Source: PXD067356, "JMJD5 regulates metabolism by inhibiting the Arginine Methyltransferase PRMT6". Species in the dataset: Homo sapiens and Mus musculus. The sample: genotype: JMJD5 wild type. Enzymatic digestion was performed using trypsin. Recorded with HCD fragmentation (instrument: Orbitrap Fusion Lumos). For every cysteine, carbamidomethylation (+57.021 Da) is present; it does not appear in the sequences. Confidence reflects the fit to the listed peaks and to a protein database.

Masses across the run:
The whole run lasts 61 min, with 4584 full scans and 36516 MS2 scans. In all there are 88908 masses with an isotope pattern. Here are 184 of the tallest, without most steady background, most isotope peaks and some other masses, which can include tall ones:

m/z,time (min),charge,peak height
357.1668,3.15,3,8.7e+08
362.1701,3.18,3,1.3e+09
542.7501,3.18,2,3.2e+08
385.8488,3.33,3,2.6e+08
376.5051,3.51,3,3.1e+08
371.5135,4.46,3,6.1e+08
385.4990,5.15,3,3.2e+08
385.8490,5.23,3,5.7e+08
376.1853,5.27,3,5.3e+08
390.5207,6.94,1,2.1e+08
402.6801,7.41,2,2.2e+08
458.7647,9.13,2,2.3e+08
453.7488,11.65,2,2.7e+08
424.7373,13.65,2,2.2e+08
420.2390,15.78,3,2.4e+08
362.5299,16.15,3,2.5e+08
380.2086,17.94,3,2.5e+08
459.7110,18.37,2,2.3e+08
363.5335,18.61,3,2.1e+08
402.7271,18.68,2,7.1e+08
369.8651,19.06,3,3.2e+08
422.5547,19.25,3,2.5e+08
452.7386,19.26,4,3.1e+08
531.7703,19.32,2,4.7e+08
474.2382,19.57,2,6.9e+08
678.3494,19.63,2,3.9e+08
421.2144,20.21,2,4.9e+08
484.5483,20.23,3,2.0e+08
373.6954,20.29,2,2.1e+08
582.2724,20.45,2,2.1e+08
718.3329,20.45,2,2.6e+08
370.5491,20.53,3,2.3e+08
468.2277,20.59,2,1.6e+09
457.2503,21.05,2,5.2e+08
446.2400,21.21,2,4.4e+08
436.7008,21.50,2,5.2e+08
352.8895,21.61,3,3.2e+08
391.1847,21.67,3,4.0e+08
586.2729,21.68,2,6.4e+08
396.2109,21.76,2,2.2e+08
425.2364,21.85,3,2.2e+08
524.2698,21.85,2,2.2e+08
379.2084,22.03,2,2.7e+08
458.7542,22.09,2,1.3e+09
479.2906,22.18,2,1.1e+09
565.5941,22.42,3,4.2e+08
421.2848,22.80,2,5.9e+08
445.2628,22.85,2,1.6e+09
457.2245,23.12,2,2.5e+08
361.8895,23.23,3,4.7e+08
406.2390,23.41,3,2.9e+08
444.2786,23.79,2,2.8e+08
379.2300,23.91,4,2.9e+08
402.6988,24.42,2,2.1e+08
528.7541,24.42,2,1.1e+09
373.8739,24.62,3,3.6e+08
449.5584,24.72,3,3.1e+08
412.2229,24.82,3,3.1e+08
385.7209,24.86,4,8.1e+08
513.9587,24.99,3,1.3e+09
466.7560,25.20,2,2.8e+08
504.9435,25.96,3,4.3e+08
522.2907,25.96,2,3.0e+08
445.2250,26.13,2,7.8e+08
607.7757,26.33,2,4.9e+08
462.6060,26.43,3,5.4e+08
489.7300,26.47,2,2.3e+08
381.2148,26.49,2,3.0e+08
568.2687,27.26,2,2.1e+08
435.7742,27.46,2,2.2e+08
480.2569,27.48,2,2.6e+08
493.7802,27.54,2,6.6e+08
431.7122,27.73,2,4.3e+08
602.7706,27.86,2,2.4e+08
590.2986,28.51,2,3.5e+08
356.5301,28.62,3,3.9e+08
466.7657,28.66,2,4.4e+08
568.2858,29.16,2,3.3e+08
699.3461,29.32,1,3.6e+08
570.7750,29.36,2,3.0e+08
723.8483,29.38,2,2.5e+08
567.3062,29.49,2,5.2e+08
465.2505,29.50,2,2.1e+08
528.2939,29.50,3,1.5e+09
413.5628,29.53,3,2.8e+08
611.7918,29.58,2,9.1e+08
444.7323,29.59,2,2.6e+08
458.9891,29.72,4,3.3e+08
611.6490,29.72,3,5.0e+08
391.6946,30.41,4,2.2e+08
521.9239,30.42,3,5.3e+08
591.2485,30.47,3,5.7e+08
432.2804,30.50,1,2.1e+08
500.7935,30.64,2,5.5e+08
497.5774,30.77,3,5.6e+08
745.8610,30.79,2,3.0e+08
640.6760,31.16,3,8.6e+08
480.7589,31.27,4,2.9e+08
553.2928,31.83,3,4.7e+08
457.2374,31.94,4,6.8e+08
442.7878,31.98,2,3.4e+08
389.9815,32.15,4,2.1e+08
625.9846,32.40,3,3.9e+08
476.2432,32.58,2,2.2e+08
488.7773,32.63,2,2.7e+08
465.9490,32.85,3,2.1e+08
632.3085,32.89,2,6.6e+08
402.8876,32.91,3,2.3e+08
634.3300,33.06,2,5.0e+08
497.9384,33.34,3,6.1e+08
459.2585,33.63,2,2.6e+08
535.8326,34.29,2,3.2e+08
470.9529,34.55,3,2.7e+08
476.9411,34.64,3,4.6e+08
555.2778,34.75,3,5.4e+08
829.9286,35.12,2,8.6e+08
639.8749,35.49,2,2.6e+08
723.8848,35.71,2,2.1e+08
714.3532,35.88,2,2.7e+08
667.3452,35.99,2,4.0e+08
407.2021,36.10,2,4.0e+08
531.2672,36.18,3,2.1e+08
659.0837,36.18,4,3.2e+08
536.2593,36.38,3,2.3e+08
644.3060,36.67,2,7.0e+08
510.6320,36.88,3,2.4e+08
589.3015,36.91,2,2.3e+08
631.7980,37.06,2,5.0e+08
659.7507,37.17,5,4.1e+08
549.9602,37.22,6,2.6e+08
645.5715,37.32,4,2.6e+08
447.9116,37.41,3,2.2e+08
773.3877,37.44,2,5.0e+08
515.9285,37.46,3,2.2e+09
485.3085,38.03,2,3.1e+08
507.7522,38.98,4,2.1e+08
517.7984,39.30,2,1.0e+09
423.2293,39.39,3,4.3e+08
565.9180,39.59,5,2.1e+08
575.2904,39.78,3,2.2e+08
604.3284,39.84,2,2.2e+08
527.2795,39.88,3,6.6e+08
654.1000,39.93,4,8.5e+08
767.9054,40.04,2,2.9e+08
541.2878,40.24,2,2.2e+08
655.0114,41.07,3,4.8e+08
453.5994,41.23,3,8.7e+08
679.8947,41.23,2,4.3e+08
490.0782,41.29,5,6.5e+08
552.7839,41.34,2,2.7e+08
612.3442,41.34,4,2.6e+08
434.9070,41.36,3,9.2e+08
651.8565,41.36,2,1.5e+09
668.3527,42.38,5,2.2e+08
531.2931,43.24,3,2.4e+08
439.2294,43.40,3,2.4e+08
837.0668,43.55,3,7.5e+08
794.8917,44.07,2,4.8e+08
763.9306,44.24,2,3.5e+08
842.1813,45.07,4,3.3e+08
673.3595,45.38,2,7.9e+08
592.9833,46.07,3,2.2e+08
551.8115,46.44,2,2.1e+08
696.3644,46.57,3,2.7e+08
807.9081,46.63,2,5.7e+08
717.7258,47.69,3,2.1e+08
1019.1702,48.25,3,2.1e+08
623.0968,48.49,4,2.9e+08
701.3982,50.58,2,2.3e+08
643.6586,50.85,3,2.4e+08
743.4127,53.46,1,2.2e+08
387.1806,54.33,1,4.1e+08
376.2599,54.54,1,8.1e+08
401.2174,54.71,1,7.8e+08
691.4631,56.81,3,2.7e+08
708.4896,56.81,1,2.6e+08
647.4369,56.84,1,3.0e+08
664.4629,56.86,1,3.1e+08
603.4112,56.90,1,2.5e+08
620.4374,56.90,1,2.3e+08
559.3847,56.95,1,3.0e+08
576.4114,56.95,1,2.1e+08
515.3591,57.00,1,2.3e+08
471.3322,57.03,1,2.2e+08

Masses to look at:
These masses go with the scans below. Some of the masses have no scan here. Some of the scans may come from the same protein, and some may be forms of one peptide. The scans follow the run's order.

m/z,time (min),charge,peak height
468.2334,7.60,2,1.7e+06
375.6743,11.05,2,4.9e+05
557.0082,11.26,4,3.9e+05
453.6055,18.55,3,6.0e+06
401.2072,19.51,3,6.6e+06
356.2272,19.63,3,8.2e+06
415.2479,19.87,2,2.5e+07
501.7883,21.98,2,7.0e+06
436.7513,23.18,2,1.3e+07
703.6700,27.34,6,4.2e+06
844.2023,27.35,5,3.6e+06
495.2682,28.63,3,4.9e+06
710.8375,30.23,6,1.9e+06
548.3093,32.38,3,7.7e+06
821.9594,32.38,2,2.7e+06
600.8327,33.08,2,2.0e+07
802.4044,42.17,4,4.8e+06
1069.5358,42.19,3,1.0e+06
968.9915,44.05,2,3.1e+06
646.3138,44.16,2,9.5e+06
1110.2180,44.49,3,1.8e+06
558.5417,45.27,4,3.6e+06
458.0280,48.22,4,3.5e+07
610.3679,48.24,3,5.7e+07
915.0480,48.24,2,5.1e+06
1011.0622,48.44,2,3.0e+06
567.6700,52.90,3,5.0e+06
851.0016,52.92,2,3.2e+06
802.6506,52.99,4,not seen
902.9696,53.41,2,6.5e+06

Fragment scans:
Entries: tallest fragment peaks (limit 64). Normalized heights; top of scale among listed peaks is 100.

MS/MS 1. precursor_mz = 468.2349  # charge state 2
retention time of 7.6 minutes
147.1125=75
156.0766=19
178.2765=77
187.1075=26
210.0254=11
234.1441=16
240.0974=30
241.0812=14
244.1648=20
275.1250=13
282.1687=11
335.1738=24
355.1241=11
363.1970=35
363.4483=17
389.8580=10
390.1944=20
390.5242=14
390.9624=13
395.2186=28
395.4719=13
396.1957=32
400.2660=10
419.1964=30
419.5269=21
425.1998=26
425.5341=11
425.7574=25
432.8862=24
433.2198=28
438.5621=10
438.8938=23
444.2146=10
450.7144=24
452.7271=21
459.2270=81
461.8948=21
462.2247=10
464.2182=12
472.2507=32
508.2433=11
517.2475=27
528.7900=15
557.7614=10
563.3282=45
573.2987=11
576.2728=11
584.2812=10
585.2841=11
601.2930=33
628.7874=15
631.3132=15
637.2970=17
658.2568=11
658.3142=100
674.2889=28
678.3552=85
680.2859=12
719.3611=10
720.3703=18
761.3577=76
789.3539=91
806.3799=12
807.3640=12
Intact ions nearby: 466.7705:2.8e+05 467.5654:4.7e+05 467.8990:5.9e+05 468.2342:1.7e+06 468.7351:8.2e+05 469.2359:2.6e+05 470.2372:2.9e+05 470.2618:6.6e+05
Peak labels:
* 147.1125 = y1
* 335.1738 = y3
* 464.2182 = y4
* 680.2859 = y6
* 472.2507 = b4
* 601.2930 = b5
* 658.3142 = b6
* 789.3539 = b7
* 573.2987 = a5
* 761.3577 = a7
* 459.2270 = precursor-H2O++
Peptide: RVSEEGMK
Estimated confidence: strong, 95%
Alternatives: -
From: Tyrosine-protein phosphatase non-receptor type 23 (PTPN23, Q9H3S7)

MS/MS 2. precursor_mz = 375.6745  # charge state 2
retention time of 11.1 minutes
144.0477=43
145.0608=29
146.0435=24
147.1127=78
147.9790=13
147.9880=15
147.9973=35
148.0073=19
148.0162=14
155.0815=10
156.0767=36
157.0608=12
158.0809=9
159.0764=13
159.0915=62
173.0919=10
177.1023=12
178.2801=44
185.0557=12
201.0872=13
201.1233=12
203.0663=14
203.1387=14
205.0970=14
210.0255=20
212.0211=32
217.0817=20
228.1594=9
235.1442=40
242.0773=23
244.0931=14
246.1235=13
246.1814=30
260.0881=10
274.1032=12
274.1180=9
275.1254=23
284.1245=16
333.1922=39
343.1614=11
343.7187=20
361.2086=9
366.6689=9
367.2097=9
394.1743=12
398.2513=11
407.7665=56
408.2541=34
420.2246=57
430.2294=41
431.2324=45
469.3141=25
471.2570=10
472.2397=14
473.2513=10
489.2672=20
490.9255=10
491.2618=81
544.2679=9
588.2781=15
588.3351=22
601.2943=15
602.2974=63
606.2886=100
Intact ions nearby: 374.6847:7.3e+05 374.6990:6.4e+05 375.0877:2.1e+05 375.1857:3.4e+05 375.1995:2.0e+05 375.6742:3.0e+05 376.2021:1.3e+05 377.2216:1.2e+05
Peak labels:
* 147.1127 = y1
* 333.1922 = y2
* 420.2246 = y3
* 491.2618 = y4
* 606.2886 = y5
* 145.0608 = b2
* 260.0881 = b3
* 473.2513 = y4-H2O
* 588.2781 = y5-H2O
* 242.0773 = b3-H2O
* 366.6689 = precursor-H2O++
* 274.1032 = int SDA
* 159.0915 = immonium W
Peptide: GSDASWK
Estimated confidence: strong, 95%
Alternatives: -
From: H/ACA ribonucleoprotein complex non-core subunit NAF1 (NAF1, Q96HR8)

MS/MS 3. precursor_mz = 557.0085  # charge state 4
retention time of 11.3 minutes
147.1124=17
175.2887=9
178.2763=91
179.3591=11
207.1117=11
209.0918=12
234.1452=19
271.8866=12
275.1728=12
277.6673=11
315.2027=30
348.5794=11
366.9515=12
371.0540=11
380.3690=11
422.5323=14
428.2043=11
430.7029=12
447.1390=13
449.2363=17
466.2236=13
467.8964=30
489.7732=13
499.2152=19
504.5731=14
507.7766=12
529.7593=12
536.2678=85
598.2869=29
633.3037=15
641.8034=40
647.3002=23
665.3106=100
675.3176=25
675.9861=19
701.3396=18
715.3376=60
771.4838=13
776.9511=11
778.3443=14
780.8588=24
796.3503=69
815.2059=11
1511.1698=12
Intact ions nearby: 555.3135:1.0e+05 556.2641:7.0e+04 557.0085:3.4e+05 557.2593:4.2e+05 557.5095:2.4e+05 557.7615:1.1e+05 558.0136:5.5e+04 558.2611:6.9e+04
Peak labels:
* 147.1124 = y1
* 234.1452 = y2
* 449.2363 = y4
* 536.2678 = y5
* 665.3106 = y6
* 796.3503 = y7
* 675.3176 = y17+++
* 529.7593 = b9++
* 598.2869 = b10++
* 641.8034 = b11++
* 428.2043 = b11+++
* 715.3376 = b12++
* 780.8588 = b13++
* 647.3002 = y6-H2O
* 778.3443 = y7-H2O
Peptide: SNSRSQQNRHSFMESSQSK
Estimated confidence: very strong, 99%
Alternatives: -
From: Cyclin-dependent kinase-like 5 (CDKL5, O76039)

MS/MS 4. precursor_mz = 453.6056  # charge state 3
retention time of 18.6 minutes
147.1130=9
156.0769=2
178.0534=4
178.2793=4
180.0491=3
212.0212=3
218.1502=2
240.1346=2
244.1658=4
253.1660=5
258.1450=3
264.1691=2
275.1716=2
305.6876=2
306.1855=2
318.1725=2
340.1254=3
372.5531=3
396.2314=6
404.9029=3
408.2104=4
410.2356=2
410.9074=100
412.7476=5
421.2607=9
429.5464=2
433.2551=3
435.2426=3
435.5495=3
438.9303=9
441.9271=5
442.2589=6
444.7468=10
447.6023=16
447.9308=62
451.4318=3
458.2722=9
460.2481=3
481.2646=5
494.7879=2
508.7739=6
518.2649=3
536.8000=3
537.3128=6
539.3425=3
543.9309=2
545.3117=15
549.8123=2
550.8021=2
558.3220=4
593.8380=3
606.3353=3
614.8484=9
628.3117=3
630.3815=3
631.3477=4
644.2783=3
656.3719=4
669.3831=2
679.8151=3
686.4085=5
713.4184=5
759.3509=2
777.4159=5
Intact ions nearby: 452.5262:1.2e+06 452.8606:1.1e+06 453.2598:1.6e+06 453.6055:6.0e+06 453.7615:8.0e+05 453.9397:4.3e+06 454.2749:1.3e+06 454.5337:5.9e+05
Peak labels:
* 147.1130 = y1
* 244.1658 = y2
* 494.7879 = y8++
* 545.3117 = y9++
* 458.2722 = b4
* 656.3719 = b6
* 558.3220 = b9++
* 539.3425 = y4-NH3
* 686.4085 = y5-NH3
* 536.8000 = y9-NH3++
* 614.8484 = y10-NH3++
* 253.1660 = b2-NH3
* 537.3128 = b5-H2O
* 549.8123 = b9-NH3++
* 447.6023 = precursor-H2O+++
* 447.9308 = precursor-NH3+++
Peptide: IRTSPTFRRPK
Estimated confidence: very strong, 99%
Alternatives: -
From: Large ribosomal subunit protein uL23 (RPL23A, P62750)
Probably mixed in: KM(+15.99)ELLQK/2 at m/z 453.26, with y2 275.1716, b4 518.2649, y5 630.3815, b5 631.3477, y6 777.4159

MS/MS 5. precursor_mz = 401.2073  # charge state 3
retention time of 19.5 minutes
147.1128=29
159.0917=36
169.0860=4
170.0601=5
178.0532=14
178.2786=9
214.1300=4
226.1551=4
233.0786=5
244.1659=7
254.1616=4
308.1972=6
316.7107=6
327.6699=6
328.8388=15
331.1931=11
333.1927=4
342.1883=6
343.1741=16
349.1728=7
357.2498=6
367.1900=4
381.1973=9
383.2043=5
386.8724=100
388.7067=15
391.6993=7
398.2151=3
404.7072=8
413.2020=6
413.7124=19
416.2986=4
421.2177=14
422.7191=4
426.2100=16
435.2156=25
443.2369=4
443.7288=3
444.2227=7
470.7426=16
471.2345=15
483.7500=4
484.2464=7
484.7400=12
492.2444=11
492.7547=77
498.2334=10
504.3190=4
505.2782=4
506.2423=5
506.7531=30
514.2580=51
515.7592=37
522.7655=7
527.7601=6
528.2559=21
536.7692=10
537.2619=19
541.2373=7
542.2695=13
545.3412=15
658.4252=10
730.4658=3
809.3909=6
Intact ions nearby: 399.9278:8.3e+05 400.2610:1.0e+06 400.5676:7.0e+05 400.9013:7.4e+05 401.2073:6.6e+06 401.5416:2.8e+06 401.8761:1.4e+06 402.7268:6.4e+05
Peak labels:
* 147.1128 = y1
* 333.1927 = y2
* 505.2782 = y4
* 331.1931 = y5++
* 388.7067 = y6++
* 426.2100 = b3
* 541.2373 = b4
* 349.1728 = b5++
* 435.2156 = b7++
* 528.2559 = b8++
* 444.2227 = y7-H2O++
* 522.7655 = y8-NH3++
* 398.2151 = a3
* 343.1741 = int DRA
* 159.0917 = immonium W
Peptide: (+43.01)-PREDRATWK
Estimated confidence: moderate, 70%
Alternatives: -
From: Large ribosomal subunit protein uL10 (RPLP0, P05388) (or a close relative), if the peptide is right

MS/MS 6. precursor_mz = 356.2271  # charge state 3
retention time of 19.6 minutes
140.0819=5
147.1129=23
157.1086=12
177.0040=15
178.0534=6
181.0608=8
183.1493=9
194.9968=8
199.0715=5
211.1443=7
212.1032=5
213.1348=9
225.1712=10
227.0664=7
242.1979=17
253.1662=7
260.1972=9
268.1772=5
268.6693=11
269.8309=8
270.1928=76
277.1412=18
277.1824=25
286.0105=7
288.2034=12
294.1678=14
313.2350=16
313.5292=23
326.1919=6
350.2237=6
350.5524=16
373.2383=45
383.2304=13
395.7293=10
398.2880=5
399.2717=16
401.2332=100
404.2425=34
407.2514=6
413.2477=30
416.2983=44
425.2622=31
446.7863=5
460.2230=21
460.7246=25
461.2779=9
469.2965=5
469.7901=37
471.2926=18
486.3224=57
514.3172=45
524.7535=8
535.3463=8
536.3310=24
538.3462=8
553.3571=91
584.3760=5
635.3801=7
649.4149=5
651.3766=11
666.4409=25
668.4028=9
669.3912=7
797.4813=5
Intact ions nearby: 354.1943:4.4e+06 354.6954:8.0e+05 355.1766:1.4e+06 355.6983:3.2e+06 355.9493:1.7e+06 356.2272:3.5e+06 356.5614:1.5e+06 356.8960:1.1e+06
Peak labels:
* 147.1129 = y1
* 260.1972 = y2
* 416.2983 = y3
* 553.3571 = y4
* 277.1824 = y4++
* 666.4409 = y5
* 797.4813 = y6
* 270.1928 = b2
* 401.2332 = b3
* 514.3172 = b4
* 651.3766 = b5
* 326.1919 = b5++
* 404.2425 = b6++
* 398.2880 = y3-H2O
* 399.2717 = y3-NH3
* 535.3463 = y4-H2O
* 536.3310 = y4-NH3
* 268.6693 = y4-NH3++
* 649.4149 = y5-NH3
* 253.1662 = b2-NH3
* 395.7293 = b6-NH3++
* 242.1979 = a2
* 373.2383 = a3
* 486.3224 = a4
* 350.2237 = precursor-H2O+++
* 350.5524 = precursor-NH3+++
* 294.1678 = int HR
* 407.2514 = int LHR
Peptide: RLMLHRIK
Estimated confidence: very strong, 99%
Alternatives: -
From: U4/U6 small nuclear ribonucleoprotein Prp3 (PRPF3, O43395)

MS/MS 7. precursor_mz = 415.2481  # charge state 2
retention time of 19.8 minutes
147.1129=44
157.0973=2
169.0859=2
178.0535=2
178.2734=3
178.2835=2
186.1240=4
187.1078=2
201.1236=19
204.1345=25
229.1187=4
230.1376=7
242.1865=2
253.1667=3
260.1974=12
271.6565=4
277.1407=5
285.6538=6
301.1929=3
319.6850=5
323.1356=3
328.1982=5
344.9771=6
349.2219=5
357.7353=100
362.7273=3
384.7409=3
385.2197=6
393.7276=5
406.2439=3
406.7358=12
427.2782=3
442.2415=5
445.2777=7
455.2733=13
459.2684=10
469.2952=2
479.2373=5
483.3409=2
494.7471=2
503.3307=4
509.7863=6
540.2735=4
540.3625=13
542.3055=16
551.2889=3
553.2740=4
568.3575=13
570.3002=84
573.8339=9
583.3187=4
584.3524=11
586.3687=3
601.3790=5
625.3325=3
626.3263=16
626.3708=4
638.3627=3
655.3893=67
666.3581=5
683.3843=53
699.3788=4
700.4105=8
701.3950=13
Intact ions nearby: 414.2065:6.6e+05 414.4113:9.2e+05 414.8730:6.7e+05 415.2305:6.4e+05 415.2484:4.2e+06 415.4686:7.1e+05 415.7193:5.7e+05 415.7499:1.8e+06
Peak labels:
* 147.1129 = y1
* 260.1974 = y2
* 445.2777 = y4
* 601.3790 = y5
* 301.1929 = y5++
* 357.7353 = y6++
* 229.1187 = b2
* 385.2197 = b3
* 442.2415 = b4
* 570.3002 = b5
* 285.6538 = b5++
* 683.3843 = b6
* 242.1865 = y2-H2O
* 584.3524 = y5-NH3
* 349.2219 = y6-NH3++
* 553.2740 = b5-NH3
* 277.1407 = b5-NH3++
* 666.3581 = b6-NH3
* 201.1236 = a2
* 542.3055 = a5
* 655.3893 = a6
* 406.2439 = precursor-H2O++
* 406.7358 = precursor-NH3++
* 455.2733 = int LRGQ
Peptide: DLRGQLK
Estimated confidence: strong, 95%
Alternatives: -
From: Liprin-alpha-1 (PPFIA1, Q13136)

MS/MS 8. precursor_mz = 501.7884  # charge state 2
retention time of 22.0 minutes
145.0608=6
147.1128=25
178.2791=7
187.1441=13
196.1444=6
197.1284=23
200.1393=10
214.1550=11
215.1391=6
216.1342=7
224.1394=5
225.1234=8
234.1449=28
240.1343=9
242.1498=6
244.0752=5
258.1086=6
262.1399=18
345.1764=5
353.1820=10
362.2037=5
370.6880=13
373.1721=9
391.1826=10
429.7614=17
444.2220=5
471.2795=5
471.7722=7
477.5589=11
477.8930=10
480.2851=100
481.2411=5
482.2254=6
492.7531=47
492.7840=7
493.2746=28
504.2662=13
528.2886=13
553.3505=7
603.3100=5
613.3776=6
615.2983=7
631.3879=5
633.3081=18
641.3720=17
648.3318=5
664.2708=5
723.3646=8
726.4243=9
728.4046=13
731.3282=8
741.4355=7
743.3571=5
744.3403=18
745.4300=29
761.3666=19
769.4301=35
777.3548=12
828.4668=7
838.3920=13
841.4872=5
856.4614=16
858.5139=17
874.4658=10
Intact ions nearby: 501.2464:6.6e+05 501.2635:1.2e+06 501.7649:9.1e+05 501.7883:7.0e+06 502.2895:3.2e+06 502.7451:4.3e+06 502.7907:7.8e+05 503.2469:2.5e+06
Peak labels:
* 147.1128 = y1
* 234.1449 = y2
* 362.2037 = y3
* 631.3879 = y5
* 528.2886 = b4
* 641.3720 = b5
* 769.4301 = b6
* 856.4614 = b7
* 216.1342 = y2-H2O
* 345.1764 = y3-NH3
* 613.3776 = y5-H2O
* 741.4355 = a6
* 828.4668 = a7
* 492.7840 = precursor-H2O++
* 493.2746 = precursor-NH3++
Peptide: NKERIQSK
Estimated confidence: very strong, 98%
Alternatives: -
From: Cytosolic carboxypeptidase 2 (Agbl2, Q8CDK2, Mus musculus)

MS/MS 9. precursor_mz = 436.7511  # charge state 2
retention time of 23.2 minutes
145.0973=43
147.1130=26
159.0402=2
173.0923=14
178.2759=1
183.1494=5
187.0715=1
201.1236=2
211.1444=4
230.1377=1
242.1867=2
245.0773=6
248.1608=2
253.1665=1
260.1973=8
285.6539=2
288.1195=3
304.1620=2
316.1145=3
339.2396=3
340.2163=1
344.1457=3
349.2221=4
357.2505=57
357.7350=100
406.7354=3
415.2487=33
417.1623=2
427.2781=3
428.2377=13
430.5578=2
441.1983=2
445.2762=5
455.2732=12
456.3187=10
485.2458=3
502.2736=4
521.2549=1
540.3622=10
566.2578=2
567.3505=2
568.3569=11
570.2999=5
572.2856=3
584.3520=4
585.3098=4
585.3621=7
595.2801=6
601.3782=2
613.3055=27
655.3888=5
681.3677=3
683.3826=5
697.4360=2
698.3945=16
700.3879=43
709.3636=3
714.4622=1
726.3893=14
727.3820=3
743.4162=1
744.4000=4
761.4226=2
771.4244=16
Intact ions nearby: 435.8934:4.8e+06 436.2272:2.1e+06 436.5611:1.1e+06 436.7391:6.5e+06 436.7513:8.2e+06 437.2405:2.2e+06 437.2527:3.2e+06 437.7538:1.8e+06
Relative to scan 7, this peptide measures about 43.01 Da heavier. Recurring here: scan 7's y1, y2, y4, y5 and y6++. Shifted by that mass: that scan's b4 to 485.2458, b5 to 613.3055, b6 to 726.3893.
Peak labels:
* 147.1130 = y1
* 260.1973 = y2
* 445.2762 = y4
* 601.3782 = y5
* 714.4622 = y6
* 357.7350 = y6++
* 159.0402 = b1
* 485.2458 = b4
* 613.3055 = b5
* 726.3893 = b6
* 242.1867 = y2-H2O
* 584.3520 = y5-NH3
* 697.4360 = y6-NH3
* 349.2221 = y6-NH3++
* 709.3636 = b6-NH3
* 585.3098 = a5
* 698.3945 = a6
* 428.2377 = precursor-NH3++
* 455.2732 = int LRGQ
Peptide: (+43.01)-DLRGQLK
Estimated confidence: moderate, 80%
Alternatives: -
From: Liprin-alpha-1 (PPFIA1, Q13136), if the peptide is right

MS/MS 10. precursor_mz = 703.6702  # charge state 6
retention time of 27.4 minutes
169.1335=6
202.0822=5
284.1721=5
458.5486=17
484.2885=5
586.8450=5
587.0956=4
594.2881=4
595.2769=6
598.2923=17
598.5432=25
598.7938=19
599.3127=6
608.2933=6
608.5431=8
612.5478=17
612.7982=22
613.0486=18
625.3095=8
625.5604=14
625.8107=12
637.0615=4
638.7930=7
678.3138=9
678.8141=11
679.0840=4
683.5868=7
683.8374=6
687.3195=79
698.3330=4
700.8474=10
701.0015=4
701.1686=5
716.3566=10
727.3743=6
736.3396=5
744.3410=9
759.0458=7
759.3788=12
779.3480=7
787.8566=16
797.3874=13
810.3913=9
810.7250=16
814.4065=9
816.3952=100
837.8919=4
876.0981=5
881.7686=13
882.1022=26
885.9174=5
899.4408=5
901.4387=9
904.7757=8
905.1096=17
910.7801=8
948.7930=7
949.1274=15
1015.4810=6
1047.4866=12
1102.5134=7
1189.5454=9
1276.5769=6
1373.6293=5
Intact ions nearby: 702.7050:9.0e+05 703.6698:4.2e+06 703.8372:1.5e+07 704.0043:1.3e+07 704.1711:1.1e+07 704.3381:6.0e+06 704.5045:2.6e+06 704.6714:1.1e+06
Peak labels:
* 284.1721 = y2
* 484.2885 = y4
* 599.3127 = y5
* 727.3743 = y6
* 814.4065 = y7
* 901.4387 = y8
* 1015.4810 = y9
* 1102.5134 = y10
* 1189.5454 = y11
* 595.2769 = y11++
* 1276.5769 = y12
* 638.7930 = y12++
* 1373.6293 = y13
* 687.3195 = y13++
* 458.5486 = y13+++
* 744.3410 = y14++
* 787.8566 = y15++
* 885.9174 = y17++
* 1047.4866 = b10
* 716.3566 = b13++
* 759.0458 = b21+++
* 797.3874 = b22+++
* 816.3952 = b23+++
* 881.7686 = b25+++
* 910.7801 = b26+++
* 948.7930 = b27+++
* 678.3138 = y13-H2O++
* 779.3480 = y15-NH3++
* 202.0822 = int NS
* 678.8141 = y13-H2O++ isotope
* 759.3788 = b21+++ isotope
* 882.1022 = b25+++ isotope
* 949.1274 = b27+++ isotope
Peptide: GALHTVSHEDIRDIRNSTGSQDGPVSNPSSSNSSQDSLHK
Estimated confidence: strong, 90%
Alternatives: -
From: Liprin-alpha-1 (PPFIA1, Q13136)

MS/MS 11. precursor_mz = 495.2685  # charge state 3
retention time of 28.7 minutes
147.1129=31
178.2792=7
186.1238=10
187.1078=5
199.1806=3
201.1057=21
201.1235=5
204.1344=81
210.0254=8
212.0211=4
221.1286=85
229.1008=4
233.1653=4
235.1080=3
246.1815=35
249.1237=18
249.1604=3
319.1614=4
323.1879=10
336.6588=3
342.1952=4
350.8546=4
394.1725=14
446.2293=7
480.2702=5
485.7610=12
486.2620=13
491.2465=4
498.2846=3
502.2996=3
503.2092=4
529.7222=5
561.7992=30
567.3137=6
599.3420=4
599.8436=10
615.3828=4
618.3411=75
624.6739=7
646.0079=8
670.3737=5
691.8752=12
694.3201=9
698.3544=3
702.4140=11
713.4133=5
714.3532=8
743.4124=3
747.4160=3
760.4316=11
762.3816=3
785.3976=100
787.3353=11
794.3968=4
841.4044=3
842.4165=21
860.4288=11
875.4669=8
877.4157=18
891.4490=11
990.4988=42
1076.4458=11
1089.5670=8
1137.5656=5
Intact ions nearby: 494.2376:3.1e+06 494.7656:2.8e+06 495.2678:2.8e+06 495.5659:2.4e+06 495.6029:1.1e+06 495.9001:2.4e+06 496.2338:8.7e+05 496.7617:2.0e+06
Peak labels:
* 147.1129 = y1
* 246.1815 = y2
* 480.2702 = y8++
* 561.7992 = y9++
* 618.3411 = y10++
* 691.8752 = y11++
* 249.1237 = b2
* 221.1286 = a2
Peptide: TFLYSRQVQDVK
Estimated confidence: very strong, 99%
Alternatives: -
From: Isoform 2 of HBS1-like protein (HBS1L, Q9Y450-2)

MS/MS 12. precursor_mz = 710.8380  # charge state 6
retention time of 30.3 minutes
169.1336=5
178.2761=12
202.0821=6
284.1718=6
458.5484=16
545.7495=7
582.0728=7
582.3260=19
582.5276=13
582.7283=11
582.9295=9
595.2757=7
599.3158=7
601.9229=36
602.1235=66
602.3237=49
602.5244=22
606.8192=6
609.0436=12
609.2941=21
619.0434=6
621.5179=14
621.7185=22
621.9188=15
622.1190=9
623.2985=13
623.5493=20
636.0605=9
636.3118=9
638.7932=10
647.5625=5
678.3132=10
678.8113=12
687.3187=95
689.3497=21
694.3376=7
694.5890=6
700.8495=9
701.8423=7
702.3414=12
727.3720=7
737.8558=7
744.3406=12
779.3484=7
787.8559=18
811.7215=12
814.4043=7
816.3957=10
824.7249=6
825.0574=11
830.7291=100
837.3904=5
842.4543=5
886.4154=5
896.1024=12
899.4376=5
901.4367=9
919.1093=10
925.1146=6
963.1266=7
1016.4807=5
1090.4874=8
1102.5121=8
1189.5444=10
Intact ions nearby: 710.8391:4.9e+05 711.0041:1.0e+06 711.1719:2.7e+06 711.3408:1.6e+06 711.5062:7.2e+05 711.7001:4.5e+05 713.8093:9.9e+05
Peak labels:
* 284.1718 = y2
* 599.3158 = y5
* 727.3720 = y6
* 814.4043 = y7
* 901.4367 = y8
* 1102.5121 = y10
* 1189.5444 = y11
* 595.2757 = y11++
* 638.7932 = y12++
* 687.3187 = y13++
* 458.5484 = y13+++
* 744.3406 = y14++
* 787.8559 = y15++
* 837.3904 = y16++
* 1090.4874 = b10
* 545.7495 = b10++
* 737.8558 = b13++
* 811.7215 = b22+++
* 830.7291 = b23+++
* 896.1024 = b25+++
* 925.1146 = b26+++
* 963.1266 = b27+++
* 678.3132 = y13-H2O++
* 678.8113 = y13-NH3++
* 779.3484 = y15-NH3++
* 202.0821 = int NS
Peptide: (+43.01)-GALHTVSHEDIRDIRNSTGSQDGPVSNPSSSNSSQDSLHK
Estimated confidence: very weak, 35%
Alternatives: -
From: Liprin-alpha-1 (PPFIA1, Q13136), if the peptide is right

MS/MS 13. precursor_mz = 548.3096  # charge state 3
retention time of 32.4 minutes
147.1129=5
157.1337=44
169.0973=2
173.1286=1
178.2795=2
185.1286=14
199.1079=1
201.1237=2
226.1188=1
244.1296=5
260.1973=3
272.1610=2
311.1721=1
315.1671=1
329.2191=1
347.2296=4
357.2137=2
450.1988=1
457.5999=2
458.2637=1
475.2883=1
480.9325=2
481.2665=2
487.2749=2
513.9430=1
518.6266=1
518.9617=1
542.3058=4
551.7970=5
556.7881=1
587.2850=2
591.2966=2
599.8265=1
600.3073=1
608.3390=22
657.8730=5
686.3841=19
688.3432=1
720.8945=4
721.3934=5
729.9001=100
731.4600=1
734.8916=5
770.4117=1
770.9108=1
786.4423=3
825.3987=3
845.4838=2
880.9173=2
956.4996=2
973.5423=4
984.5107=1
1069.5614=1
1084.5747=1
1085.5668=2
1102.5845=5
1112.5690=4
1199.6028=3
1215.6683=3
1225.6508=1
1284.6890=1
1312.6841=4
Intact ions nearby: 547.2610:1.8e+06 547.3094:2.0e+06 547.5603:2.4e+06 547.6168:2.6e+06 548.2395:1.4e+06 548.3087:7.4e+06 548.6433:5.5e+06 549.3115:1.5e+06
Peak labels:
* 147.1129 = y1
* 260.1973 = y2
* 347.2296 = y3
* 475.2883 = y4
* 845.4838 = y7
* 973.5423 = y8
* 487.2749 = y8++
* 1102.5845 = y9
* 551.7970 = y9++
* 1215.6683 = y10
* 608.3390 = y10++
* 657.8730 = y11++
* 686.3841 = y12++
* 729.9001 = y13++
* 786.4423 = y14++
* 185.1286 = b2
* 272.1610 = b3
* 1069.5614 = b10
* 329.2191 = y3-H2O
* 458.2637 = y4-NH3
* 1084.5747 = y9-H2O
* 1085.5668 = y9-NH3
* 599.8265 = y10-NH3++
* 720.8945 = y13-H2O++
* 721.3934 = y13-NH3++
* 311.1721 = b4-H2O
* 157.1337 = a2
* 542.3058 = precursor-H2O+++
* 173.1286 = int LS-CO
* 201.1237 = int LS
* 226.1188 = int SGV-H2O
* 244.1296 = int SGV
* 315.1671 = int VQS
* 357.2137 = int LSGV
Peptide: ALSGVLEQDRVQSLK
Estimated confidence: very strong, 99%
Alternatives: -
From: Isoform 2 of HBS1-like protein (HBS1L, Q9Y450-2) (or a close relative)

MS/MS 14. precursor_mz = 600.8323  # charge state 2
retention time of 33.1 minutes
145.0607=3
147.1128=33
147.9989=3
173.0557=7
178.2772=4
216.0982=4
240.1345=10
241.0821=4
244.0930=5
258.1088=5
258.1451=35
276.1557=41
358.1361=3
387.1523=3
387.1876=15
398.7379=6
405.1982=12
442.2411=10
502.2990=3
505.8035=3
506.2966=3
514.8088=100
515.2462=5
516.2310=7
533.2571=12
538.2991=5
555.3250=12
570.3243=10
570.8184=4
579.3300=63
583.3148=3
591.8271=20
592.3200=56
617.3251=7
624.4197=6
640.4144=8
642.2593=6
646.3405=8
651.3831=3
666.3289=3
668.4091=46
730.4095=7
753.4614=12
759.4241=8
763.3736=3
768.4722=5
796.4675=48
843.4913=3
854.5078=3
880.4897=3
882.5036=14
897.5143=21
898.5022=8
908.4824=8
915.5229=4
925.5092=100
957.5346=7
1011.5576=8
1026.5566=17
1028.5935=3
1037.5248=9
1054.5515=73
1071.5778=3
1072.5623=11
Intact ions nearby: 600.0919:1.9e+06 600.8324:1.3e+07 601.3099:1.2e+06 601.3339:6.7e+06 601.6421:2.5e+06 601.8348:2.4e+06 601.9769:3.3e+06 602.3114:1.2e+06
Peak labels:
* 147.1128 = y1
* 276.1557 = y2
* 405.1982 = y3
* 533.2571 = y4
* 646.3405 = y5
* 759.4241 = y6
* 915.5229 = y7
* 514.8088 = y8++
* 173.0557 = b1
* 442.2411 = b3
* 555.3250 = b4
* 668.4091 = b5
* 796.4675 = b6
* 398.7379 = b6++
* 925.5092 = b7
* 1054.5515 = b8
* 387.1876 = y3-H2O
* 515.2462 = y4-H2O
* 516.2310 = y4-NH3
* 897.5143 = y7-H2O
* 898.5022 = y7-NH3
* 505.8035 = y8-H2O++
* 506.2966 = y8-NH3++
* 538.2991 = b4-NH3
* 651.3831 = b5-NH3
* 908.4824 = b7-NH3
* 1037.5248 = b8-NH3
* 145.0607 = a1
* 258.1451 = a2
* 640.4144 = a5
* 768.4722 = a6
* 1026.5566 = a8
* 591.8271 = precursor-H2O++
* 592.3200 = precursor-NH3++
* 258.1088 = int QE
* 387.1523 = int QEE
Peptide: (+43.01)-EIRLIQEEK
Estimated confidence: strong, 90%
Alternatives: -
From: Liprin-alpha-1 (PPFIA1, Q13136) (or a close relative)

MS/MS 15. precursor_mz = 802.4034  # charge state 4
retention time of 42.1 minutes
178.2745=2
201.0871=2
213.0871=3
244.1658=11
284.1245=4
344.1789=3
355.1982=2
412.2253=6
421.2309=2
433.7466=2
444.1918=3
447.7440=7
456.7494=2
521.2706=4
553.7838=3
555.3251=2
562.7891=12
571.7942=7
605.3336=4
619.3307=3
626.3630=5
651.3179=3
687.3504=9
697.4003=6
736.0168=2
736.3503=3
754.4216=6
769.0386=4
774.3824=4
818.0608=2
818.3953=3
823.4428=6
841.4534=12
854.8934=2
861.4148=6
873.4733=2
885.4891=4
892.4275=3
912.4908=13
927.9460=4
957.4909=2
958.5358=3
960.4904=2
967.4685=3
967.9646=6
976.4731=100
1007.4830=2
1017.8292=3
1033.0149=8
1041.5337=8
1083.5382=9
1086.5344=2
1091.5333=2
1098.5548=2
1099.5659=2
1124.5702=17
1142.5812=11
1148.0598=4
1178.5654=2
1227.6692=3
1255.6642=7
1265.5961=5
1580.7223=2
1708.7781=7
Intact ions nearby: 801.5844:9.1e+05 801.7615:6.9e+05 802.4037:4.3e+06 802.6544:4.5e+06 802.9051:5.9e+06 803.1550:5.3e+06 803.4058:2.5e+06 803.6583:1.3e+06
Peak labels:
* 244.1658 = y2
* 687.3504 = y6
* 344.1789 = y6++
* 774.3824 = y7
* 861.4148 = y8
* 892.4275 = y16++
* 927.9460 = y17++
* 976.4731 = y18++
* 651.3179 = y18+++
* 1033.0149 = y19++
* 1083.5382 = y20++
* 1148.0598 = y21++
* 818.3953 = y23+++
* 555.3251 = b5
* 626.3630 = b6
* 697.4003 = b7
* 754.4216 = b8
* 841.4534 = b9
* 421.2309 = b9++
* 912.4908 = b10
* 456.7494 = b10++
* 1041.5337 = b11
* 521.2706 = b11++
* 1142.5812 = b12
* 571.7942 = b12++
* 1255.6642 = b13
* 355.1982 = y3-NH3
* 967.4685 = y18-H2O++
* 967.9646 = y18-NH3++
* 823.4428 = b9-H2O
* 412.2253 = b9-H2O++
* 447.7440 = b10-H2O++
* 1124.5702 = b12-H2O
* 562.7891 = b12-H2O++
* 619.3307 = b13-H2O++
* 1099.5659 = b22-NH3++
* 1227.6692 = a13
* 201.0871 = int AE
* 444.1918 = int PSMQ
Peptide: DIRGLAAGSAETLPANFRVTSSMSSPSMQPK
Estimated confidence: very strong, 99%
Alternatives: -
From: Liprin-alpha-1 (PPFIA1, Q13136)

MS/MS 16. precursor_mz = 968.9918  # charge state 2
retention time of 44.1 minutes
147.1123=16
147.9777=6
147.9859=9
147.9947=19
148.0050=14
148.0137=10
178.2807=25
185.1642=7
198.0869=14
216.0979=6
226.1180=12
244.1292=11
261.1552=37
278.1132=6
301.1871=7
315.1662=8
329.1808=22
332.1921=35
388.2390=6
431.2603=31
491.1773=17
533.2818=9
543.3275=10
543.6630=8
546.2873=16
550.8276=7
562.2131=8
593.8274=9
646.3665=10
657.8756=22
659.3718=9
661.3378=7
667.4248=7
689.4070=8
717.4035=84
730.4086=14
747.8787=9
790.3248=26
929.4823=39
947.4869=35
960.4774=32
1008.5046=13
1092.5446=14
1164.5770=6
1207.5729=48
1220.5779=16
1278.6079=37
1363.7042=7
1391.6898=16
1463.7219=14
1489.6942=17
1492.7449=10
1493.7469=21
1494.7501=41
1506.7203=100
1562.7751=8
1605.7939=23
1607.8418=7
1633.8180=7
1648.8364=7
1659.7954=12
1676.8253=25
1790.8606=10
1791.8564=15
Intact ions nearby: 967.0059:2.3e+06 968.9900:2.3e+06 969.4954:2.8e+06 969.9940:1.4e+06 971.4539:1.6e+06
Peak labels:
* 147.1123 = y1
* 261.1552 = y2
* 332.1921 = y3
* 431.2603 = y4
* 546.2873 = y5
* 659.3718 = y6
* 730.4086 = y7
* 1008.5046 = y9
* 1220.5779 = y11
* 278.1132 = b2
* 533.2818 = b4
* 646.3665 = b5
* 717.4035 = b6
* 929.4823 = b8
* 1092.5446 = b9
* 1207.5729 = b10
* 1278.6079 = b11
* 1391.6898 = b12
* 1506.7203 = b13
* 1605.7939 = b14
* 1676.8253 = b15
* 1790.8606 = b16
* 244.1292 = y2-NH3
* 315.1662 = y3-NH3
* 1489.6942 = b13-NH3
* 1659.7954 = b15-NH3
* 689.4070 = a6
* 1363.7042 = a12
* 1648.8364 = a15
* 960.4774 = precursor-NH3++
* 491.1773 = int PDYD
* 562.2131 = int PDYDA
* 1791.8564 = b16 isotope
Peptide: (+43.01)-AYVRLAPDYDALDVANK
Estimated confidence: moderate, 75%
Alternatives: -
From: Large ribosomal subunit protein uL23 (RPL23A, P62750), if the peptide is right

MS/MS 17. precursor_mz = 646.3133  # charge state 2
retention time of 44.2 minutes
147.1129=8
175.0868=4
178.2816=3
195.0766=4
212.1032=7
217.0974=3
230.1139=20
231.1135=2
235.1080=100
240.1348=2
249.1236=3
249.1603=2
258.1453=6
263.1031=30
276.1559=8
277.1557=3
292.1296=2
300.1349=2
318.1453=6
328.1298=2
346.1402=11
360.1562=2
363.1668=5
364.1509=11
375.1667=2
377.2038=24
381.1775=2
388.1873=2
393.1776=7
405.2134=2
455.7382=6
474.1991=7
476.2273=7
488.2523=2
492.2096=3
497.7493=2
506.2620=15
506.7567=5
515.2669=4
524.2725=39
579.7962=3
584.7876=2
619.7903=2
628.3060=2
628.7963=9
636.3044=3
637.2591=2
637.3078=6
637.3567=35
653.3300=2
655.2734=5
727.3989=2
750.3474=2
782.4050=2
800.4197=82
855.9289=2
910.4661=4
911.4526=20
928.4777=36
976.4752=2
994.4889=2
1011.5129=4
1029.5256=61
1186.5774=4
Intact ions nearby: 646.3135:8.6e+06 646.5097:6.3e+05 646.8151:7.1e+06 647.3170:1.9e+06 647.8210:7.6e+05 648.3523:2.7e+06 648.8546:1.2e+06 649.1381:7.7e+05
Peak labels:
* 147.1129 = y1
* 276.1559 = y2
* 377.2038 = y3
* 524.2725 = y4
* 637.3567 = y5
* 800.4197 = y6
* 928.4777 = y7
* 1029.5256 = y8
* 515.2669 = y8++
* 263.1031 = b2
* 364.1509 = b3
* 492.2096 = b4
* 655.2734 = b5
* 258.1453 = y2-H2O
* 506.2620 = y4-H2O
* 782.4050 = y6-H2O
* 910.4661 = y7-H2O
* 911.4526 = y7-NH3
* 455.7382 = y7-H2O++
* 1011.5129 = y8-H2O
* 506.7567 = y8-NH3++
* 579.7962 = y9-H2O++
* 346.1402 = b3-H2O
* 474.1991 = b4-H2O
* 637.2591 = b5-H2O
* 750.3474 = b6-H2O
* 235.1080 = a2
* 637.3078 = precursor-H2O++
* 212.1032 = int TQ-H2O
* 230.1139 = int TQ
* 231.1135 = int FT-H2O
* 249.1236 = int FT
* 249.1603 = int YI-CO
* 277.1557 = int YI
* 292.1296 = int QY
* 375.1667 = int TQY-H2O
* 393.1776 = int TQY
* 405.2134 = int QYI
Peptide: DFTQYIFTEK
Estimated confidence: very strong, 99%
Alternatives: -
From: H/ACA ribonucleoprotein complex non-core subunit NAF1 (NAF1, Q96HR8)

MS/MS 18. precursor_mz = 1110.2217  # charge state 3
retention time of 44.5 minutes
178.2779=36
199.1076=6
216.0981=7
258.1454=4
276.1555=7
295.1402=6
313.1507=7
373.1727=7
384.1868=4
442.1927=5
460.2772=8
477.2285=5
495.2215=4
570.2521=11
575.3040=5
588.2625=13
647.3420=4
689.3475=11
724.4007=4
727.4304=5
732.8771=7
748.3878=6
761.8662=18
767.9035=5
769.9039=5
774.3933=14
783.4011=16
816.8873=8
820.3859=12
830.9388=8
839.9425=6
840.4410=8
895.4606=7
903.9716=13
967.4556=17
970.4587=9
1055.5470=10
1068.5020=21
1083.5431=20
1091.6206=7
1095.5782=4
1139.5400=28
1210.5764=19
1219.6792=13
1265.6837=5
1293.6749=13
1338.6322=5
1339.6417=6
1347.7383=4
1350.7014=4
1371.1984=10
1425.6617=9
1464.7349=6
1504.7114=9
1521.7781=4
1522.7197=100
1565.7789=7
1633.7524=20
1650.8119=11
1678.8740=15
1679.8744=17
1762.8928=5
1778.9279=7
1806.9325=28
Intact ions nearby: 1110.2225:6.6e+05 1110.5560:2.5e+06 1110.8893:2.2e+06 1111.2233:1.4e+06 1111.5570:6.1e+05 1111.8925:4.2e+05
Peak labels:
* 276.1555 = y2
* 460.2772 = y4
* 575.3040 = y5
* 689.3475 = y6
* 820.3859 = y7
* 967.4556 = y8
* 1068.5020 = y9
* 1139.5400 = y10
* 1210.5764 = y11
* 1338.6322 = y12
* 1425.6617 = y13
* 1522.7197 = y14
* 761.8662 = y14++
* 1371.1984 = y25++
* 199.1076 = b2
* 373.1727 = b4
* 588.2625 = b6
* 970.4587 = b9
* 1083.5431 = b10
* 1293.6749 = b12
* 647.3420 = b12++
* 1350.7014 = b13
* 1464.7349 = b14
* 732.8771 = b14++
* 1565.7789 = b15
* 783.4011 = b15++
* 1678.8740 = b16
* 839.9425 = b16++
* 1806.9325 = b17
* 903.9716 = b17++
* 1504.7114 = y14-H2O
* 1633.7524 = y15-NH3
* 816.8873 = y15-H2O++
* 442.1927 = b5-H2O
* 570.2521 = b6-H2O
* 774.3933 = b15-H2O++
* 830.9388 = b16-H2O++
* 895.4606 = b17-NH3++
* 258.1454 = a3
* 1055.5470 = a10
* 1265.6837 = a12
* 216.0981 = int SQ
* 295.1402 = int SQP-H2O
* 313.1507 = int SQP
* 384.1868 = int PSQA
* 840.4410 = b16++ isotope
* 1339.6417 = y12 isotope
* 1679.8744 = b16 isotope
Peptide: TPSSSQPERLPIGNTIQPSQAATFMNDAIEK
Estimated confidence: very strong, 99%
Alternatives: -
From: U4/U6 small nuclear ribonucleoprotein Prp3 (PRPF3, O43395)

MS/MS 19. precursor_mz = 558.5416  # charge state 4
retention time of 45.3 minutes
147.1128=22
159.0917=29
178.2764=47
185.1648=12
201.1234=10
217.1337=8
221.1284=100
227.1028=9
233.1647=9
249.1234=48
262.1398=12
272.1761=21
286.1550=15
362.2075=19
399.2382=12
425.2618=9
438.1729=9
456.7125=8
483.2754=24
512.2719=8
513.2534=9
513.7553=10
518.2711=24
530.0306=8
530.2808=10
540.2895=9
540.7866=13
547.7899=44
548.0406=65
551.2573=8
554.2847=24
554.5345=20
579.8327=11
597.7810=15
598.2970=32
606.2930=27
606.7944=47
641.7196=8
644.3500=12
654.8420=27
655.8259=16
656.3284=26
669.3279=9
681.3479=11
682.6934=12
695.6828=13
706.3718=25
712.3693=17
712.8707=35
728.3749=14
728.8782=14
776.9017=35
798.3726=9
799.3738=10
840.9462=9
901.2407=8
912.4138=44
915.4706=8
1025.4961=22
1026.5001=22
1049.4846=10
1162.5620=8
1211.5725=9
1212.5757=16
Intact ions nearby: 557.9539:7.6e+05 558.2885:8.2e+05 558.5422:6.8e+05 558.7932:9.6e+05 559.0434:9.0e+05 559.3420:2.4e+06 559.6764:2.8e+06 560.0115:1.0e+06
Peak labels:
* 147.1128 = y1
* 262.1398 = y2
* 483.2754 = y8++
* 540.7866 = y9++
* 598.2970 = y10++
* 654.8420 = y11++
* 728.3749 = y12++
* 776.9017 = y13++
* 518.2711 = y13+++
* 840.9462 = y14++
* 644.3500 = y16+++
* 682.6934 = y17+++
* 512.2719 = y17++++
* 706.3718 = y18+++
* 530.0306 = y18++++
* 438.1729 = b4
* 551.2573 = b5
* 695.6828 = b18+++
* 554.2847 = precursor-NH3++++
* 530.2808 = y18++++ isotope
* 554.5345 = precursor-NH3++++ isotope
* 728.8782 = y12++ isotope
Peptide: (+43.01)-AADHLKPFLDDSTLRFVDK
Estimated confidence: moderate, 65%
Alternatives: -
From: U4/U6 small nuclear ribonucleoprotein Prp3 (PRPF3, O43395), if the peptide is right

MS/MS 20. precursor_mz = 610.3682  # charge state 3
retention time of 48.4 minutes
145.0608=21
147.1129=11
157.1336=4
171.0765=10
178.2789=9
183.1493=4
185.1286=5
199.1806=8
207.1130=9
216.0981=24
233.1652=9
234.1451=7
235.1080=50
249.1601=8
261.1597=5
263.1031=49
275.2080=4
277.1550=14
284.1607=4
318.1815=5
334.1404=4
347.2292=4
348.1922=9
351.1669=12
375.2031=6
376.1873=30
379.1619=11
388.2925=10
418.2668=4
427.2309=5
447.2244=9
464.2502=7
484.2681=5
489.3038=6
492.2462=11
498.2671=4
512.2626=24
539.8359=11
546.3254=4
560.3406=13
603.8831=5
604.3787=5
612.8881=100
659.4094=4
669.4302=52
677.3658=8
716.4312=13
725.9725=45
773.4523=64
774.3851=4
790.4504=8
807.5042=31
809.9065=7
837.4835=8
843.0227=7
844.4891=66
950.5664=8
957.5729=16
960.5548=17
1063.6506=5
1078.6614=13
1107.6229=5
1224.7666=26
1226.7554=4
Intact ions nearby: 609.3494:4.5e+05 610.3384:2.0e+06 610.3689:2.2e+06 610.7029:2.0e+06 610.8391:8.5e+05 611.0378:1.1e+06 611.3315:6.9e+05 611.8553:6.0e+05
Peak labels:
* 147.1129 = y1
* 275.2080 = y2
* 388.2925 = y3
* 1224.7666 = y10
* 612.8881 = y10++
* 669.4302 = y11++
* 725.9725 = y12++
* 807.5042 = y13++
* 843.0227 = y14++
* 145.0608 = b2
* 216.0981 = b3
* 379.1619 = b4
* 492.2462 = b5
* 603.8831 = y10-H2O++
* 604.3787 = y10-NH3++
* 351.1669 = a4
* 464.2502 = a5
* 348.1922 = int AYL
Peptide: SGAYLIPLLERLDLKK
Estimated confidence: very strong, 99%
Alternatives: -
From: Probable ATP-dependent RNA helicase DDX6 (DDX6, P26196)
Probably mixed in: DFLAGGVAAAISK/2 at m/z 610.34, with y2 234.1451, b2 263.1031, y3 347.2292, b3 376.1873, y4 418.2668, b4 447.2244, y5 489.3038, y6 560.3406, y7 659.4094, y8 716.4312, y9 773.4523, y10 844.4891, y11 957.5729

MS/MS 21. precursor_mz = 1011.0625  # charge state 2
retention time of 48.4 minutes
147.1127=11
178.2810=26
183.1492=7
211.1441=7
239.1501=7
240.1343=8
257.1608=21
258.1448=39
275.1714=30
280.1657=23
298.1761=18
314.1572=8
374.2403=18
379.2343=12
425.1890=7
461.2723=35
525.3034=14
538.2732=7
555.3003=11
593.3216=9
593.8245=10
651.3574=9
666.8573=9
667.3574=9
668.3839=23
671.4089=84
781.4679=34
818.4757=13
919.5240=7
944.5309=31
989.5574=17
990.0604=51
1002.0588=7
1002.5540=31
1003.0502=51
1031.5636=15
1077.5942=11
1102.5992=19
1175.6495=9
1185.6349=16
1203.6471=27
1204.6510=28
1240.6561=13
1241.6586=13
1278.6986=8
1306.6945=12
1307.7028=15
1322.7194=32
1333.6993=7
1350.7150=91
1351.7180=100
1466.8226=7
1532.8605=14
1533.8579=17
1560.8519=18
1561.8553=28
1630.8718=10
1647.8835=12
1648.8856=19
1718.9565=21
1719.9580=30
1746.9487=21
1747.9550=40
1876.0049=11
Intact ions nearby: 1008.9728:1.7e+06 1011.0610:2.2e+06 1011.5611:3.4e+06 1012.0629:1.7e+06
Peak labels:
* 147.1127 = y1
* 275.1714 = y2
* 374.2403 = y3
* 461.2723 = y4
* 671.4089 = y6
* 818.4757 = y7
* 919.5240 = y8
* 1077.5942 = y10
* 1240.6561 = y11
* 1466.8226 = y13
* 314.1572 = b2
* 555.3003 = b4
* 668.3839 = b5
* 781.4679 = b6
* 944.5309 = b7
* 1031.5636 = b8
* 1102.5992 = b9
* 1203.6471 = b10
* 1350.7150 = b11
* 1560.8519 = b13
* 1647.8835 = b14
* 1746.9487 = b15
* 257.1608 = y2-H2O
* 258.1448 = y2-NH3
* 425.1890 = b3-NH3
* 538.2732 = b4-NH3
* 651.3574 = b5-NH3
* 1185.6349 = b10-H2O
* 593.3216 = b10-H2O++
* 1333.6993 = b11-NH3
* 666.8573 = b11-H2O++
* 1630.8718 = b14-NH3
* 1175.6495 = a10
* 1322.7194 = a11
* 1532.8605 = a13
* 1718.9565 = a15
* 1002.0588 = precursor-H2O++
* 1002.5540 = precursor-NH3++
* 183.1492 = int PL-CO
* 211.1441 = int PL
* 280.1657 = int PLS-H2O
* 298.1761 = int PLS
* 525.3034 = int PLSVQ
* 593.8245 = b10-H2O++ isotope
* 667.3574 = b11-H2O++ isotope
* 1003.0502 = precursor-NH3++ isotope
* 1204.6510 = b10 isotope
* 1241.6586 = y11 isotope
* 1351.7180 = b11 isotope
* 1533.8579 = a13 isotope
* 1561.8553 = b13 isotope
* 1648.8856 = b14 isotope
* 1719.9580 = a15 isotope
* 1747.9550 = b15 isotope
Peptide: (+43.01)-NRQILLYSATFPLSVQK
Estimated confidence: weak, 60%
Alternatives: -
From: Probable ATP-dependent RNA helicase DDX6 (DDX6, P26196), if the peptide is right

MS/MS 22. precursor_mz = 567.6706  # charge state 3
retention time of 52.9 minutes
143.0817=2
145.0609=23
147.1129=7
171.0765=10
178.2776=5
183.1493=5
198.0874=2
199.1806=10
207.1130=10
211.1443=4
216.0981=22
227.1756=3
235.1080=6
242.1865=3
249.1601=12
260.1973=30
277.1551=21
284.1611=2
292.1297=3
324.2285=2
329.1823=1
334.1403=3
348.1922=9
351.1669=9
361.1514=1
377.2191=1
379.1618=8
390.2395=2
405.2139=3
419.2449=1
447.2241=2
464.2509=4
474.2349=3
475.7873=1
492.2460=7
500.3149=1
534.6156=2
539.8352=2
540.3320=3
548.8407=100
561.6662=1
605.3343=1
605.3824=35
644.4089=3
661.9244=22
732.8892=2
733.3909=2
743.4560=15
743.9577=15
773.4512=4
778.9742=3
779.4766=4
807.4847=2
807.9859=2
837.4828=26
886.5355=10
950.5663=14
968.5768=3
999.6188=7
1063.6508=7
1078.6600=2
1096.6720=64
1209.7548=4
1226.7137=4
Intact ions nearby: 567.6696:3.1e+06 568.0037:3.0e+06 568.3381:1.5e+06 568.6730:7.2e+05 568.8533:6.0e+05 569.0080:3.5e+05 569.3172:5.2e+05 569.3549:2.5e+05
Against scan 20, this peptide measures about 128.09 Da lighter. Recurring here: that scan's b2, b3, b4, b5 and y1. Moved by the same mass, divided by the ion's charge: that scan's y3 to 260.1973 (y2 here), y10 to 1096.6720 (y9 here), y10++ to 548.8407 (y9++ here), y11++ to 605.3824 (y10++ here), y12++ to 661.9244 (y11++ here).
Peak labels:
* 147.1129 = y1
* 260.1973 = y2
* 644.4089 = y5
* 773.4512 = y6
* 886.5355 = y7
* 999.6188 = y8
* 500.3149 = y8++
* 1096.6720 = y9
* 548.8407 = y9++
* 1209.7548 = y10
* 605.3824 = y10++
* 661.9244 = y11++
* 743.4560 = y12++
* 778.9742 = y13++
* 807.4847 = y14++
* 145.0609 = b2
* 216.0981 = b3
* 379.1618 = b4
* 492.2460 = b5
* 605.3343 = b6
* 242.1865 = y2-H2O
* 1078.6600 = y9-H2O
* 539.8352 = y9-H2O++
* 540.3320 = y9-NH3++
* 198.0874 = b3-H2O
* 361.1514 = b4-H2O
* 474.2349 = b5-H2O
* 351.1669 = a4
* 464.2509 = a5
* 561.6662 = precursor-H2O+++
* 183.1493 = int IP-CO
* 199.1806 = int LI-CO
* 207.1130 = int AY-CO
* 211.1443 = int IP
* 227.1756 = int LI
* 235.1080 = int AY
* 249.1601 = int YL-CO
* 277.1551 = int YL
* 292.1297 = int GAY
* 324.2285 = int LIP
* 348.1922 = int AYL
* 390.2395 = int YLI
* 405.2139 = int GAYL
* 743.9577 = y12++ isotope
* 779.4766 = y13++ isotope
* 807.9859 = y14++ isotope
Peptide: SGAYLIPLLERLDLK
Estimated confidence: very strong, 99%
Alternatives: -
From: Probable ATP-dependent RNA helicase DDX6 (DDX6, P26196)

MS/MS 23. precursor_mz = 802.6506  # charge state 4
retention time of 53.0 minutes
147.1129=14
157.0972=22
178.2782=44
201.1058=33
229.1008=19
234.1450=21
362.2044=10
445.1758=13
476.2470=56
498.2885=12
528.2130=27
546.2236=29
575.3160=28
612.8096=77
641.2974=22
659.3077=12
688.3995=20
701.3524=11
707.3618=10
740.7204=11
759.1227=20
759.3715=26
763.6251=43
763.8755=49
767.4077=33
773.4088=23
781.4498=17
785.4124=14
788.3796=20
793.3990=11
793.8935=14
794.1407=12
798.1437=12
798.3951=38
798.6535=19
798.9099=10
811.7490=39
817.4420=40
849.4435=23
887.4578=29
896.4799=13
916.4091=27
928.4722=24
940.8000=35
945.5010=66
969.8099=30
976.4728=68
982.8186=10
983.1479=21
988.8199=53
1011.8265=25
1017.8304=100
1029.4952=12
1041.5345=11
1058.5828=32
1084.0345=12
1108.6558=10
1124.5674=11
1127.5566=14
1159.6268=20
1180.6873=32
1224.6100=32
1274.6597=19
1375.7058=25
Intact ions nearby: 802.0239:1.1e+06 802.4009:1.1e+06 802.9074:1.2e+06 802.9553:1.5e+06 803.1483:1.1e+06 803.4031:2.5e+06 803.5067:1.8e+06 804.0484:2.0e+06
Peak labels: nothing assigned
Peptide: unassigned

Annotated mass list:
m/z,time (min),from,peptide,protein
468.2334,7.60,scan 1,RVSEEGMK,PTPN23
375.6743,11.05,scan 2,GSDASWK,NAF1
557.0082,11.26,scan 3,SNSRSQQNRHSFMESSQSK,CDKL5
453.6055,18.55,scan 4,IRTSPTFRRPK,RPL23A
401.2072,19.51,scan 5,(+43.01)-PREDRATWK (uncertain),"RPLP0 (or a close relative), if the peptide is right"
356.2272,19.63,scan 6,RLMLHRIK,PRPF3
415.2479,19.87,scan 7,DLRGQLK,PPFIA1
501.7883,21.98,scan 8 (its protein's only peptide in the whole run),NKERIQSK,Agbl2 (rests on one peptide)
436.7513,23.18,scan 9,(+43.01)-DLRGQLK (uncertain),"PPFIA1, if the peptide is right"
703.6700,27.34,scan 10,GALHTVSHEDIRDIRNSTGSQDGPVSNPSSSNSSQDSLHK,PPFIA1
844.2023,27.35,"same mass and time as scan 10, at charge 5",GALHTVSHEDIRDIRNSTGSQDGPVSNPSSSNSSQDSLHK,PPFIA1
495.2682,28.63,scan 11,TFLYSRQVQDVK,HBS1L
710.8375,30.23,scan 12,(+43.01)-GALHTVSHEDIRDIRNSTGSQDGPVSNPSSSNSSQDSLHK (only a guess),"PPFIA1, if the peptide is right"
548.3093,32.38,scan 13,ALSGVLEQDRVQSLK,HBS1L (or a close relative)
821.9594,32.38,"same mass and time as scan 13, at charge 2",ALSGVLEQDRVQSLK,HBS1L (or a close relative)
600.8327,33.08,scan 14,(+43.01)-EIRLIQEEK,PPFIA1 (or a close relative)
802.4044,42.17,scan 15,DIRGLAAGSAETLPANFRVTSSMSSPSMQPK,PPFIA1
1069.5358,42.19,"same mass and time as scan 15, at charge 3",DIRGLAAGSAETLPANFRVTSSMSSPSMQPK,PPFIA1
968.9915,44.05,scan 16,(+43.01)-AYVRLAPDYDALDVANK (uncertain),"RPL23A, if the peptide is right"
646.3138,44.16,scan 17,DFTQYIFTEK,NAF1
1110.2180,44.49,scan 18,TPSSSQPERLPIGNTIQPSQAATFMNDAIEK,PRPF3
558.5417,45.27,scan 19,(+43.01)-AADHLKPFLDDSTLRFVDK (uncertain),"PRPF3, if the peptide is right"
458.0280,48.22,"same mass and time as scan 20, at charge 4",SGAYLIPLLERLDLKK,DDX6
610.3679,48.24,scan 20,SGAYLIPLLERLDLKK,DDX6
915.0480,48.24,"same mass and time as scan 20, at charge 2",SGAYLIPLLERLDLKK,DDX6
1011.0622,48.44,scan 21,(+43.01)-NRQILLYSATFPLSVQK (uncertain),"DDX6, if the peptide is right"
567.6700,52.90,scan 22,SGAYLIPLLERLDLK,DDX6
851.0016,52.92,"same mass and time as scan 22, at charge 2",SGAYLIPLLERLDLK,DDX6
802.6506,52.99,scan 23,unknown,-
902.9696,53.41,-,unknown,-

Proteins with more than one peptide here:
- Scans 2 and 17: 2 peptides of H/ACA ribonucleoprotein complex non-core subunit NAF1 (NAF1, Q96HR8). These scans cover residues 281-290 and 296-302 of its 494 residues.
- Scans 6 and 18: 2 peptides of U4/U6 small nuclear ribonucleoprotein Prp3 (PRPF3, O43395). These scans cover residues 172-202 and 596-603 of its 683 residues. Scan 19 may belong here too.
- Scans 7, 10, 14 and 15: 4 peptides of Liprin-alpha-1 (PPFIA1, Q13136). These scans cover residues 642-650, 757-796, 1001-1007 and 1148-1178 of its 1202 residues. 1 of the peptides could also come from a close relative. Scans 9 and 12 may belong here too.
- Scans 11 and 13: 2 peptides of Isoform 2 of HBS1-like protein (HBS1L, Q9Y450-2). These scans cover residues 115-129 and 586-597 of its 632 residues. 1 of the peptides could also come from a close relative.
- Scans 20 and 22: 2 peptides of Probable ATP-dependent RNA helicase DDX6 (DDX6, P26196). These scans cover residues 147-162 of its 483 residues. Scan 21 may belong here too.